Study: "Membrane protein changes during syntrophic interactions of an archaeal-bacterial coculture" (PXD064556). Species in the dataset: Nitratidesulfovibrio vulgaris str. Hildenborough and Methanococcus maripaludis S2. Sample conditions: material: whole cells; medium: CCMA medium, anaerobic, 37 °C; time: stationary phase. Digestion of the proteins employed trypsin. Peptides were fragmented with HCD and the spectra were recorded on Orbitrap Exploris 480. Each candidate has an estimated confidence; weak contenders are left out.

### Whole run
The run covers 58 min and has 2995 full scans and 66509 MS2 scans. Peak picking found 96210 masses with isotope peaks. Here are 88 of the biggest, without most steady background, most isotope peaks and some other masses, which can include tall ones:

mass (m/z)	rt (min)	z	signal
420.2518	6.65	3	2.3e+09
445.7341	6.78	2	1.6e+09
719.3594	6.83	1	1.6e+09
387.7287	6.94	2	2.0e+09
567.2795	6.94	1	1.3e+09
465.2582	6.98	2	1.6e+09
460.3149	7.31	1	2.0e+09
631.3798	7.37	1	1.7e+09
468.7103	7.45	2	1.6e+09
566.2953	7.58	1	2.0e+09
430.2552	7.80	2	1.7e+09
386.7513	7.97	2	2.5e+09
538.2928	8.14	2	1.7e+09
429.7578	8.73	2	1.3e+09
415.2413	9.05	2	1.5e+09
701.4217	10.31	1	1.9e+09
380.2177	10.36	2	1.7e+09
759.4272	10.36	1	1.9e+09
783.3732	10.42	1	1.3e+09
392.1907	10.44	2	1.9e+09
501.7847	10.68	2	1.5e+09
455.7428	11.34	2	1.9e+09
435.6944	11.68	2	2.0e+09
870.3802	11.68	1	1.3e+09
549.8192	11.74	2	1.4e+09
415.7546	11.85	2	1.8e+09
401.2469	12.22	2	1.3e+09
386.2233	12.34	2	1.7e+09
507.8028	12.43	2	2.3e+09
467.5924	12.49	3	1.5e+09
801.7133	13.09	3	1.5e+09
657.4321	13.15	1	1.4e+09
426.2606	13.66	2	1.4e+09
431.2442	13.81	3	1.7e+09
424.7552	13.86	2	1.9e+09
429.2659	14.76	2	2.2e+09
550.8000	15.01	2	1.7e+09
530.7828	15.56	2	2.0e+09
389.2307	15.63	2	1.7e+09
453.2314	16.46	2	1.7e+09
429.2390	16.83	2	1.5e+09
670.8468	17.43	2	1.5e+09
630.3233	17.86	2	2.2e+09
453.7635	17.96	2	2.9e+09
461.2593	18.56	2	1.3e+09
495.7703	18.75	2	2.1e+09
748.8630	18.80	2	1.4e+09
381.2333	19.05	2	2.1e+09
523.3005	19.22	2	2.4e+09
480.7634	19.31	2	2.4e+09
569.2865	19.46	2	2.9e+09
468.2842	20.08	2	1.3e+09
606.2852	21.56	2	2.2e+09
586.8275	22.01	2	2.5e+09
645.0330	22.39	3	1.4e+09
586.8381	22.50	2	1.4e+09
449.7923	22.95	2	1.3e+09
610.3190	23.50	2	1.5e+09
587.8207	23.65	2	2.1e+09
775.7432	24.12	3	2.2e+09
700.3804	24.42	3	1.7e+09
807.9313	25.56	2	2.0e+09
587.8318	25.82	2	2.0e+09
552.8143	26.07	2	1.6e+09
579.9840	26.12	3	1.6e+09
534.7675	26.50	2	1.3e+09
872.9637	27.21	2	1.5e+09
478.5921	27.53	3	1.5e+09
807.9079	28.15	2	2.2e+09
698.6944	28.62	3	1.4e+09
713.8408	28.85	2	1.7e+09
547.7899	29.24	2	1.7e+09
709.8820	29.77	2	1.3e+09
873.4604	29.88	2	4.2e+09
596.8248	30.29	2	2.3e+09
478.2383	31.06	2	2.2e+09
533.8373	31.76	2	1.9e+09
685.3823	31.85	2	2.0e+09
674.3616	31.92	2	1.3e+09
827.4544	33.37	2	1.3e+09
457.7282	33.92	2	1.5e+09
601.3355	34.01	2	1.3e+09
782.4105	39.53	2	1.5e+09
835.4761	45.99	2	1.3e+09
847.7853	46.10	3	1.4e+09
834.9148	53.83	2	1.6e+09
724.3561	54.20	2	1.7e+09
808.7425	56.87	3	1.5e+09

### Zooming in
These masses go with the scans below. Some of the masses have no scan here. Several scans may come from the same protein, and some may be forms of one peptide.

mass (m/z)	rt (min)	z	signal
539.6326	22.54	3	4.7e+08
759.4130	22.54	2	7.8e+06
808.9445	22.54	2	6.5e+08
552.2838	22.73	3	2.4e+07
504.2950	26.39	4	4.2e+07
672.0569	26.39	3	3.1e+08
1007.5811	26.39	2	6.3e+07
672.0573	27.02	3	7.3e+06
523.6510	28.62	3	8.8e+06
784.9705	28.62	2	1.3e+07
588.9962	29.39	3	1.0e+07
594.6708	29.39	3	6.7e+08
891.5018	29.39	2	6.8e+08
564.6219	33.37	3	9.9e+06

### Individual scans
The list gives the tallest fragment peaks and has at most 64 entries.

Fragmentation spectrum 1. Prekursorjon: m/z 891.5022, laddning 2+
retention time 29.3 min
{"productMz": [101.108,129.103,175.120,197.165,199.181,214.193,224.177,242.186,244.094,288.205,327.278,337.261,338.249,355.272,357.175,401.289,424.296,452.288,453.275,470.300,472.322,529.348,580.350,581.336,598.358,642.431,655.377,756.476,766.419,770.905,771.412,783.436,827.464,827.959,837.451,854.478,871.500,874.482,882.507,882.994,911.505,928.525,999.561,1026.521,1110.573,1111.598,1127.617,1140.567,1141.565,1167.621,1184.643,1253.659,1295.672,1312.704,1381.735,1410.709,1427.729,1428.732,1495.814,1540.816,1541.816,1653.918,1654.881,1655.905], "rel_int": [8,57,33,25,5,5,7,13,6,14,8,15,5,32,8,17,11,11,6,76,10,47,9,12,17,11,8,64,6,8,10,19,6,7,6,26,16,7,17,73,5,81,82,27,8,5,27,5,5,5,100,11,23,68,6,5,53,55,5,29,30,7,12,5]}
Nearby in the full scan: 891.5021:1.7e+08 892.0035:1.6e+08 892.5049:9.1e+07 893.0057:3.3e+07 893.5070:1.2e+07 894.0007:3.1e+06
Ions assigned: 175.120 y1 | 288.205 y2 | 401.289 y3 | 472.322 y4 | 529.348 y5 | 642.431 y6 | 756.476 y7 | 871.500 y8 | 928.525 y9 | 999.561 y10 | 1127.617 y11 | 1184.643 y12 | 1312.704 y13 | 1427.729 y14 | 1540.816 y15 | 770.905 y15^2+ | 242.186 b2 | 355.272 b3 | 470.300 b4 | 598.358 b5 | 655.377 b6 | 783.436 b7 | 854.478 b8 | 911.505 b9 | 1026.521 b10 | 1140.567 b11 | 1253.659 b12 | 1167.621 y12-17 | 1295.672 y13-17 | 1410.709 y14-17 | 224.177 b2-18 | 337.261 b3-18 | 338.249 b3-17 | 452.288 b4-18 | 453.275 b4-17 | 580.350 b5-18 | 581.336 b5-17 | 766.419 b7-17 | 837.451 b8-17 | 101.108 a1 | 214.193 a2 | 327.278 a3 | 882.994 p-17^2+ | 244.094 int(DQ) | 357.175 int(LDQ) | 771.412 y15^2+ iso1 | 1141.565 b11 iso1 | 1428.732 y14 iso1 | 1541.816 y15 iso1
Proposed sequence: KLLDQGQAGDNIGALLR - confident

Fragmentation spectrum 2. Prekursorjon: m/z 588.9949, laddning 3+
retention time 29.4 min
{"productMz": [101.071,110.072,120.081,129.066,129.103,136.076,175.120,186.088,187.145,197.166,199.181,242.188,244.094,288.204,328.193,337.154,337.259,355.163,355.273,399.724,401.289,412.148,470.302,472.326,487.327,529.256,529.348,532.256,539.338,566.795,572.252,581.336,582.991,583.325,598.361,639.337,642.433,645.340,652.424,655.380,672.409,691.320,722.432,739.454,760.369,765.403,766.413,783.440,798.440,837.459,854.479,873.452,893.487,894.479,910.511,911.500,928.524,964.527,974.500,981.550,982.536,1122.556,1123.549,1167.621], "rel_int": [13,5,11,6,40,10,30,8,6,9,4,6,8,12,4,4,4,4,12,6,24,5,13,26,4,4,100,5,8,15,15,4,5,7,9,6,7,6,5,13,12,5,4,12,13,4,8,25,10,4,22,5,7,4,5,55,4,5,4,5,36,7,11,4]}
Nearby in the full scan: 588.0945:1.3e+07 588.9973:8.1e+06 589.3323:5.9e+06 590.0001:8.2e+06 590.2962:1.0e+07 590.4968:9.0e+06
Against scan 1, this peptide measures about 17.03 Da lighter. The peaks in common include that scan's b8, b9, y1, y2, y3, y4, y5 and y6. Moved by the same mass: scan 1's b11 to 1123.549, y7 to 739.454, y10 to 982.536, y12 to 1167.621.
Ions assigned: 175.120 y1 | 288.204 y2 | 401.289 y3 | 472.326 y4 | 529.348 y5 | 642.433 y6 | 739.454 y7 | 982.536 y10 | 1167.621 y12 | 242.188 b2 | 355.273 b3 | 470.302 b4 | 598.361 b5 | 655.380 b6 | 328.193 b6^2+ | 783.440 b7 | 854.479 b8 | 911.500 b9 | 1123.549 b11 | 722.432 y7-17 | 964.527 y10-18 | 639.337 y13-18^2+ | 337.259 b3-18 | 581.336 b5-17 | 766.413 b7-17 | 837.459 b8-17 | 893.487 b9-18 | 894.479 b9-17 | 582.991 p-18^3+ | 583.325 p-17^3+ | 129.066 int(AG) | 186.088 int(QG) | 244.094 int(DQ) | 101.071 Imm-Q
Proposed sequence: KLLDQGQAGDN(-17.03)IGALLR - likely

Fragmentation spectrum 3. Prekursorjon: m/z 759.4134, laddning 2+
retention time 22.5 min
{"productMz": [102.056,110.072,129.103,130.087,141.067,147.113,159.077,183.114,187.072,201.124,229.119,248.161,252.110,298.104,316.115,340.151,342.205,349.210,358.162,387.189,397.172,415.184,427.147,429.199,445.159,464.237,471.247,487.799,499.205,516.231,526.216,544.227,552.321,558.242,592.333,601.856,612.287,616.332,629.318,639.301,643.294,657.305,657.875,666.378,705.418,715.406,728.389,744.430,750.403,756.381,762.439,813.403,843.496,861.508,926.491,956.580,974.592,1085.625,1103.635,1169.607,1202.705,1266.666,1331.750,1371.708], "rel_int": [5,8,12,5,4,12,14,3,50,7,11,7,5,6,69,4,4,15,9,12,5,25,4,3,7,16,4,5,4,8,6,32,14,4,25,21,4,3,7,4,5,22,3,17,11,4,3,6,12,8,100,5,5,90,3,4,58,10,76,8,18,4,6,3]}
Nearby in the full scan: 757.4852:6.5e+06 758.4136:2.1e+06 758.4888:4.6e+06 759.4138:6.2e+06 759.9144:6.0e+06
Ions assigned: 147.113 y1 | 248.161 y2 | 349.210 y3 | 464.237 y4 | 592.333 y5 | 705.418 y6 | 762.439 y7 | 861.508 y8 | 974.592 y9 | 487.799 y9^2+ | 1103.635 y10 | 552.321 y10^2+ | 1202.705 y11 | 601.856 y11^2+ | 1331.750 y12 | 666.378 y12^2+ | 187.072 b2 | 316.115 b3 | 415.184 b4 | 544.227 b5 | 756.381 b7 | 813.403 b8 | 926.491 b9 | 1169.607 b11 | 1371.708 b13 | 129.103 y1-18 | 130.087 y1-17 | 744.430 y7-18 | 843.496 y8-18 | 956.580 y9-18 | 1085.625 y10-18 | 298.104 b3-18 | 397.172 b4-18 | 526.216 b5-18 | 639.301 b6-18 | 159.077 a2 | 387.189 a4 | 516.231 a5 | 728.389 a7 | 750.403 p-18^2+ | 201.124 int(EV-28) | 229.119 int(EV) | 340.151 int(EEV-18) | 342.205 int(VEI) | 358.162 int(EEV) | 471.247 int(EVEI) | 102.056 Imm-E
Proposed sequence: GEEVEIVGIKDTTK - confident

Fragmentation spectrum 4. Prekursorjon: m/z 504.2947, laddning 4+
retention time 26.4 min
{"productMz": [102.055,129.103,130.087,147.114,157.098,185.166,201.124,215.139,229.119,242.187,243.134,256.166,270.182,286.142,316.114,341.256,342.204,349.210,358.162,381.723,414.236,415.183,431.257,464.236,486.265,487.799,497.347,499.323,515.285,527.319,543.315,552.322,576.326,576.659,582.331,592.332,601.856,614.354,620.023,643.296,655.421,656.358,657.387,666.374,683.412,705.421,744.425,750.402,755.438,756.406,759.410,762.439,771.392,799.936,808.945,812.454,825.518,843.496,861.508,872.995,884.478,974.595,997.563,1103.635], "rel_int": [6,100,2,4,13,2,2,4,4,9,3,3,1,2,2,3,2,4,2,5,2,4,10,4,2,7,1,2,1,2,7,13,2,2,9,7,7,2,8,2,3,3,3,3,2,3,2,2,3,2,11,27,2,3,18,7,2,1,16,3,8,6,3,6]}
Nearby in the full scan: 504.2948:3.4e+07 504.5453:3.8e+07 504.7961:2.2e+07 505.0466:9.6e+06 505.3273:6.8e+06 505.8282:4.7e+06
Relative to scan 3, this peptide measures about 496.34 Da heavier. Shared peaks include that scan's y7, y8, y9, y9^2+, y10, y10^2+, y11^2+ and y12^2+. Shifted by that mass: scan 3's b2 to 683.412 (b7 here), b3 to 812.454 (b8 here).
Ions assigned: 147.114 y1 | 349.210 y3 | 464.236 y4 | 592.332 y5 | 705.421 y6 | 762.439 y7 | 381.723 y7^2+ | 861.508 y8 | 431.257 y8^2+ | 974.595 y9 | 487.799 y9^2+ | 1103.635 y10 | 552.322 y10^2+ | 601.856 y11^2+ | 666.374 y12^2+ | 759.410 y14^2+ | 808.945 y15^2+ | 872.995 y16^2+ | 582.331 y16^3+ | 620.023 y17^3+ | 157.098 b2 | 270.182 b3 | 497.347 b5 | 683.412 b7 | 812.454 b8 | 130.087 y1-17 | 744.425 y7-18 | 843.496 y8-18 | 543.315 y10-18^2+ | 750.402 y14-18^2+ | 799.936 y15-18^2+ | 129.103 a2 | 242.187 a3 | 655.421 a7 | 201.124 int(EV-28) | 215.139 int(EI-28) | 229.119 int(EV) | 243.134 int(EI) | 286.142 int(VGE) | 316.114 int(GEE) | 341.256 int(VIK) | 342.204 int(VEI) | 358.162 int(EEV) | 414.236 int(KVGE) | 415.183 int(VGEE) | 102.055 Imm-E
Proposed sequence: GVIKVGEEVEIVGIKDTTK - confident

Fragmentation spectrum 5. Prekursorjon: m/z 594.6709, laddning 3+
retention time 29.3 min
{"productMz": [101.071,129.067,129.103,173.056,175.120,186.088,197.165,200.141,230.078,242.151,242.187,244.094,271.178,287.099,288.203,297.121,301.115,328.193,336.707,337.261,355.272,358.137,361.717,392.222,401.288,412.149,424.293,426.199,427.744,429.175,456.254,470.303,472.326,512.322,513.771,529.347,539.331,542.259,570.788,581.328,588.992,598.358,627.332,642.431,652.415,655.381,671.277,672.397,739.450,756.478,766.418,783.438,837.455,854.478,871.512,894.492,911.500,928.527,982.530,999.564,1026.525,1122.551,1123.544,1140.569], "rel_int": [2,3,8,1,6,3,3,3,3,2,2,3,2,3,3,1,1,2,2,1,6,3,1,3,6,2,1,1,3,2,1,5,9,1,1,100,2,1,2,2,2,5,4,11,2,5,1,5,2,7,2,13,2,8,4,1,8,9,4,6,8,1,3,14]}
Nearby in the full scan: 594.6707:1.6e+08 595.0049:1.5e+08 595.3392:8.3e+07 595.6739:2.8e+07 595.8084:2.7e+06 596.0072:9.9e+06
Same neutral mass as scan 1, at another charge and at about the same time. Recurring here: scan 1's y3, y4, y5, y6, y7, y8, y9 and y10.
Ions assigned: 175.120 y1 | 288.203 y2 | 401.288 y3 | 472.326 y4 | 529.347 y5 | 642.431 y6 | 756.478 y7 | 871.512 y8 | 928.527 y9 | 999.564 y10 | 242.187 b2 | 355.272 b3 | 470.303 b4 | 598.358 b5 | 655.381 b6 | 328.193 b6^2+ | 783.438 b7 | 392.222 b7^2+ | 854.478 b8 | 427.744 b8^2+ | 911.500 b9 | 456.254 b9^2+ | 1026.525 b10 | 513.771 b10^2+ | 1140.569 b11 | 570.788 b11^2+ | 627.332 b12^2+ | 271.178 y2-17 | 512.322 y5-17 | 739.450 y7-17 | 982.530 y10-17 | 337.261 b3-18 | 581.328 b5-17 | 766.418 b7-17 | 837.455 b8-17 | 1122.551 b11-18 | 1123.544 b11-17 | 588.992 p-17^3+ | 129.067 int(AG) | 173.056 int(GD) | 186.088 int(QG) | 230.078 int(DN) | 242.151 int(IGA) | 244.094 int(DQ) | 287.099 int(GDN) | 301.115 int(DQG) | 358.137 int(AGDN) | 429.175 int(DQGQ) | 101.071 Imm-Q
Proposed sequence: KLLDQGQAGDNIGALLR - confident

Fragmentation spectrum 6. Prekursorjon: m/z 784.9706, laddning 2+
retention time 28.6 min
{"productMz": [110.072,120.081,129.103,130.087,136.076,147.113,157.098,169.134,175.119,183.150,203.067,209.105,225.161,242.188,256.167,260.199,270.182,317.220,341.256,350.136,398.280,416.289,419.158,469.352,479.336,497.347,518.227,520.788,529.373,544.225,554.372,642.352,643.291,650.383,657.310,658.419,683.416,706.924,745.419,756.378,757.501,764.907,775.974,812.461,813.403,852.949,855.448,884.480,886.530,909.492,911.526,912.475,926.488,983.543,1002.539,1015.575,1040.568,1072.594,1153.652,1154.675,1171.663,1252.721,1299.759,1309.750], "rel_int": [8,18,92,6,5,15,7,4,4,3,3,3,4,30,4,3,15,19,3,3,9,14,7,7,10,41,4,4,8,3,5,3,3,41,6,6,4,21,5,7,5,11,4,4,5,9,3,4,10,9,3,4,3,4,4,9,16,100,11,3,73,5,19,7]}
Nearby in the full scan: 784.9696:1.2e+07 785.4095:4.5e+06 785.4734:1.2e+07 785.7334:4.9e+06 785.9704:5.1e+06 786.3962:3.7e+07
Relative to scan 4, this peptide measures about 445.22 Da lighter. Recurring here: scan 4's b2, b3, b5, b7, b8 and y1. Moved by the same mass: that scan's y6 to 260.199 (y2 here), y7 to 317.220 (y3 here), y8 to 416.289 (y4 here), y9 to 529.373 (y5 here), y10 to 658.419 (y6 here).
Ions assigned: 147.113 y1 | 260.199 y2 | 317.220 y3 | 416.289 y4 | 529.373 y5 | 658.419 y6 | 886.530 y8 | 1015.575 y9 | 1072.594 y10 | 1171.663 y11 | 1299.759 y12 | 650.383 y12^2+ | 706.924 y13^2+ | 157.098 b2 | 270.182 b3 | 398.280 b4 | 497.347 b5 | 554.372 b6 | 683.416 b7 | 812.461 b8 | 911.526 b9 | 1040.568 b10 | 520.788 b10^2+ | 1153.652 b11 | 1252.721 b12 | 1309.750 b13 | 130.087 y1-17 | 479.336 b5-18 | 129.103 a2 | 242.188 a3 | 469.352 a5 | 341.256 int(VIK)
Proposed sequence: GVIKVGEEVEIVGIK - confident

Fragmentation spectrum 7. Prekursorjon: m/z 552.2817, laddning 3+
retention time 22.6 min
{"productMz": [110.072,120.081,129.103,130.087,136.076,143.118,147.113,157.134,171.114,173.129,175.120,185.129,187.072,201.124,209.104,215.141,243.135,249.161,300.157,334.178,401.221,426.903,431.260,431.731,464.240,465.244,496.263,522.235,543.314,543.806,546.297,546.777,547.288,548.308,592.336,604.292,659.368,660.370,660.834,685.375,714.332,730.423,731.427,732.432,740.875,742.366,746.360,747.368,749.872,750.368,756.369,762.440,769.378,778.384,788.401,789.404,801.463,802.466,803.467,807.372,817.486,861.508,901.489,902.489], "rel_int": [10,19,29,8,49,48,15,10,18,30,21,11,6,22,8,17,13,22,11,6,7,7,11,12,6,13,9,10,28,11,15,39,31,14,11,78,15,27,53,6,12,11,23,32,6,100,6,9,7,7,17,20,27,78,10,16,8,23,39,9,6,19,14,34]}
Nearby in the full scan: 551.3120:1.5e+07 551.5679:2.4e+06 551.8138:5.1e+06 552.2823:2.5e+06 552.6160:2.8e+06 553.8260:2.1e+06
Against scan 3, the neutral mass is about 137.01 Da heavier. Shared peaks include that scan's y1, y4, y5, y7 and y8.
Ions assigned: 147.113 y1 | 464.240 y4 | 592.336 y5 | 762.440 y7 | 861.508 y8 | 431.260 y8^2+ | 749.872 y13^2+ | 778.384 y14^2+ | 130.087 y1-17 | 740.875 y13-18^2+ | 769.378 y14-18^2+ | 746.360 b14-17^2+ | 129.103 a2 | 750.368 y13^2+ iso1
Proposed sequence: VGEEVEIVGIKDTTK and a calcium ion in place of two protons (+37.947 Da), position not fixed by the fragments - probable; AVYIDTEGTFRPER via the M+1 peak - unlikely

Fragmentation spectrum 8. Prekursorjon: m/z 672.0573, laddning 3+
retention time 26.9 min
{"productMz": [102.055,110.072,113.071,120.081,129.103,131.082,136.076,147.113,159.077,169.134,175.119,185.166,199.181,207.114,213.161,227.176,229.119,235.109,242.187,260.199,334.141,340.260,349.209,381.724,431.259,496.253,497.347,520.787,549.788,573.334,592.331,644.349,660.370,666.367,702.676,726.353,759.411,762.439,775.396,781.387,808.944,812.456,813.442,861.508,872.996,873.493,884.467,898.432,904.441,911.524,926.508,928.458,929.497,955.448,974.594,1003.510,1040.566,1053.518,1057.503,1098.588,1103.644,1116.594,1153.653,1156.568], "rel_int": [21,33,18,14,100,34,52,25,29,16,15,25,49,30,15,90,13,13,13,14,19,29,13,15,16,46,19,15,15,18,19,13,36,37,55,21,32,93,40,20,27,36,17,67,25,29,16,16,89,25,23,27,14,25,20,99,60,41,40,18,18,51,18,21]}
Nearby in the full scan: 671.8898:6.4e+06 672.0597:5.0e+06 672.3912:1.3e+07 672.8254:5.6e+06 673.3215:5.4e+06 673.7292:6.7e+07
The same neutral mass as scan 4, in a different charge state. Recurring here: scan 4's y7^2+, y8, y8^2+, y9, y10, y14^2+, y15^2+ and y16^2+.
Ions assigned: 147.113 y1 | 349.209 y3 | 592.331 y5 | 762.439 y7 | 381.724 y7^2+ | 861.508 y8 | 431.259 y8^2+ | 974.594 y9 | 1103.644 y10 | 759.411 y14^2+ | 808.944 y15^2+ | 872.996 y16^2+ | 497.347 b5 | 812.456 b8 | 911.524 b9 | 1040.566 b10 | 520.787 b10^2+ | 1153.653 b11 | 129.103 a2 | 242.187 a3 | 102.055 Imm-E | 873.493 y16^2+ iso1
Proposed sequence: GVIKVGEEVEIVGIKDTTK - confident
Looks chimeric with: ILIVEDSPSTLR [z=2] - 175.119 y1 | 227.176 b2 | 340.260 b3 | 573.334 y5 | 660.370 y6 | 775.396 y7 | 904.441 y8 | 1003.510 y9 | 1116.594 y10

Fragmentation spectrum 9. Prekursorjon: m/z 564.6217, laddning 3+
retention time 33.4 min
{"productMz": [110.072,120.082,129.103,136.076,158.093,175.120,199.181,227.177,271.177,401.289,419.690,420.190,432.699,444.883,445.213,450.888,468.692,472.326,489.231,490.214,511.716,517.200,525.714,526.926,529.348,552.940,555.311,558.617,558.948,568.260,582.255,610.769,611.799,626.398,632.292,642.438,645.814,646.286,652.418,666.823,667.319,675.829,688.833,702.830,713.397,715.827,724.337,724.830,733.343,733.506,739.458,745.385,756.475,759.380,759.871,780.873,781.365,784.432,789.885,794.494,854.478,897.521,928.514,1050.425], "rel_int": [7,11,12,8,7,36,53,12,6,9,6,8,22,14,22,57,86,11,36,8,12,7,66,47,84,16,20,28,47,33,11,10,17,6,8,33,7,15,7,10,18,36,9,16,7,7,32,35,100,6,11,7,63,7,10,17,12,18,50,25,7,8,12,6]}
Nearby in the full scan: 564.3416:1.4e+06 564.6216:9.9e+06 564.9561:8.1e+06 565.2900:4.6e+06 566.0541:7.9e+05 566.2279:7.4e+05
Relative to scan 1, this peptide measures about 90.15 Da lighter. The peaks in common include scan 1's y1, y3, y4, y5, y6 and y7. Moved by the same mass: that scan's b11 to 1050.425 (b10 here).
Ions assigned: 175.120 y1 | 401.289 y3 | 472.326 y4 | 529.348 y5 | 642.438 y6 | 756.475 y7 | 611.799 y12^2+ | 675.829 y13^2+ | 450.888 y13^3+ | 733.343 y14^2+ | 489.231 y14^3+ | 789.885 y15^2+ | 526.926 y15^3+ | 227.177 b2 | 1050.425 b10 | 158.093 y1-17 | 271.177 y2-17 | 666.823 y13-18^2+ | 667.319 y13-17^2+ | 724.337 y14-18^2+ | 724.830 y14-17^2+ | 780.873 y15-18^2+ | 781.365 y15-17^2+ | 199.181 a2 | 558.617 p-18^3+ | 558.948 p-17^3+
Proposed sequence: LLDQGQAGDNIGALLR with a calcium ion in place of two protons (+37.947 Da) (unlocalised) - probable

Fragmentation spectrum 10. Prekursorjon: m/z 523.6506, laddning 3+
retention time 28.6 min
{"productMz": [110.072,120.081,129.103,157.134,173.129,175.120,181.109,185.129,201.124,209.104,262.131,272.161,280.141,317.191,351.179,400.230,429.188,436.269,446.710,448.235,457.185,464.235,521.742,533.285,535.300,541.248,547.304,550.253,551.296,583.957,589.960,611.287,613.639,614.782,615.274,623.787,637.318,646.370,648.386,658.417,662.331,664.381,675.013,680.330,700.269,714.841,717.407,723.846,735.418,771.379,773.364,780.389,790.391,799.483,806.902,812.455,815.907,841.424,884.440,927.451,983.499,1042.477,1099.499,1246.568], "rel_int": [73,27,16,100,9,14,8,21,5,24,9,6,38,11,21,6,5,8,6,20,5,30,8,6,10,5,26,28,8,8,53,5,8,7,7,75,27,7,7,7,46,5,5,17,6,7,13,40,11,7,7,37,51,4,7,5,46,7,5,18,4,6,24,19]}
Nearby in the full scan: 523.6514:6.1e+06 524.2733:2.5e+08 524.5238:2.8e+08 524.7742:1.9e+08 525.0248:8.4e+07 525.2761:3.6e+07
Ions assigned: 658.417 y6 | 812.455 b8 | 646.370 b13-18^2+ | 129.103 a2
Proposed sequence: GVIKVGEEVEIVGIK - possible
Looks chimeric with: AIAAHALSIFGDHQDVMAAR [z=4] - 175.120 y1 | 185.129 b2 | 317.191 y3 | 448.235 y4 | 535.300 b6 | 547.304 y5 | 648.386 b7 | 662.331 y6 | 735.418 b8 | 790.391 y7 | 927.451 y8 | 1042.477 y9 | 1099.499 y10 | 1246.568 y11

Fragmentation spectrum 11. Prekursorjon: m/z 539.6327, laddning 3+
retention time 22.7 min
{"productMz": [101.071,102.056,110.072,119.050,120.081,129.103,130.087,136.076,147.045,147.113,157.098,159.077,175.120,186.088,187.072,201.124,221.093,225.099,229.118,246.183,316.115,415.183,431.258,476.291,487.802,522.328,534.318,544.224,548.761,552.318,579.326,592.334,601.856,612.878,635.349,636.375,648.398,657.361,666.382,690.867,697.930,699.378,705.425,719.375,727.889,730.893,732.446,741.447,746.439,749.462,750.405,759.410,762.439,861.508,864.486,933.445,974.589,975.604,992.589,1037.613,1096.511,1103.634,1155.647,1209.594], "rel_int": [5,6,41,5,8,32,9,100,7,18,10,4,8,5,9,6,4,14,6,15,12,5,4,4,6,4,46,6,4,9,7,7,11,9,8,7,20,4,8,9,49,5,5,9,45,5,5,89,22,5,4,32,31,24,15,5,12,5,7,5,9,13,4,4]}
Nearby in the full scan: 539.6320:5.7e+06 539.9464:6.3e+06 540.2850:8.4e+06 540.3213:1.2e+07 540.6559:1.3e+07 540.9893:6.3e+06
Against scan 7, this peptide measures about 37.95 Da lighter. Shared peaks include that scan's y1, y5, y7, y8 and y8^2+. Shifted by that mass, divided by the ion's charge: that scan's y13^2+ to 730.893, y14^2+ to 759.410.
Ions assigned: 147.113 y1 | 592.334 y5 | 705.425 y6 | 762.439 y7 | 861.508 y8 | 431.258 y8^2+ | 974.589 y9 | 487.802 y9^2+ | 1103.634 y10 | 552.318 y10^2+ | 601.856 y11^2+ | 666.382 y12^2+ | 730.893 y13^2+ | 759.410 y14^2+ | 157.098 b2 | 415.183 b4 | 130.087 y1-17 | 657.361 y12-18^2+ | 750.405 y14-18^2+ | 129.103 a2 | 316.115 int(GEE) | 102.056 Imm-E
Proposed sequence: VGEEVEIVGIKDTTK - confident
Looks chimeric with: YGQNYKDINYIVK [z=3] - 221.093 b2 | 246.183 y2 | 522.328 y4 | 636.375 y5 | 749.462 y6 | 864.486 y7 | 1096.511 b9 | 1155.647 y9

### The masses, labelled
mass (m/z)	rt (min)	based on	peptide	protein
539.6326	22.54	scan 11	VGEEVEIVGIKDTTK	tuf
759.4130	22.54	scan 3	GEEVEIVGIKDTTK	tuf
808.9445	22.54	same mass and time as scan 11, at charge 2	VGEEVEIVGIKDTTK	tuf
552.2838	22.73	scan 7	VGEEVEIVGIKDTTK with a calcium ion in place of two protons (+37.947 Da) (unlocalised)	tuf
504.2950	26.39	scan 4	GVIKVGEEVEIVGIKDTTK	tuf
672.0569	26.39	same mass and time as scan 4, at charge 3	GVIKVGEEVEIVGIKDTTK	tuf
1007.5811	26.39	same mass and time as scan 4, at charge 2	GVIKVGEEVEIVGIKDTTK	tuf
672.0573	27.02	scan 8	GVIKVGEEVEIVGIKDTTK	tuf
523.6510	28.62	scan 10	GVIKVGEEVEIVGIK (uncertain)	tuf, if the peptide is right
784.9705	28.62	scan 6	GVIKVGEEVEIVGIK	tuf
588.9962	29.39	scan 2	KLLDQGQAGDN(-17.03)IGALLR (uncertain)	tuf, if the peptide is right
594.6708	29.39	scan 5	KLLDQGQAGDNIGALLR	tuf
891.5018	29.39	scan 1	KLLDQGQAGDNIGALLR	tuf
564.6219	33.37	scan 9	LLDQGQAGDNIGALLR and a calcium ion in place of two protons (+37.947 Da), position not fixed by the fragments	tuf

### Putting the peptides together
- Scans 1, 3, 4, 5, 6, 7, 8, 9 and 11: 6 peptides of Elongation factor Tu (tuf, Q727D5, Nitratidesulfovibrio vulgaris). These scans cover residues 238-256 and 267-283 of its 397 residues. Scans 2 and 10 may belong here too.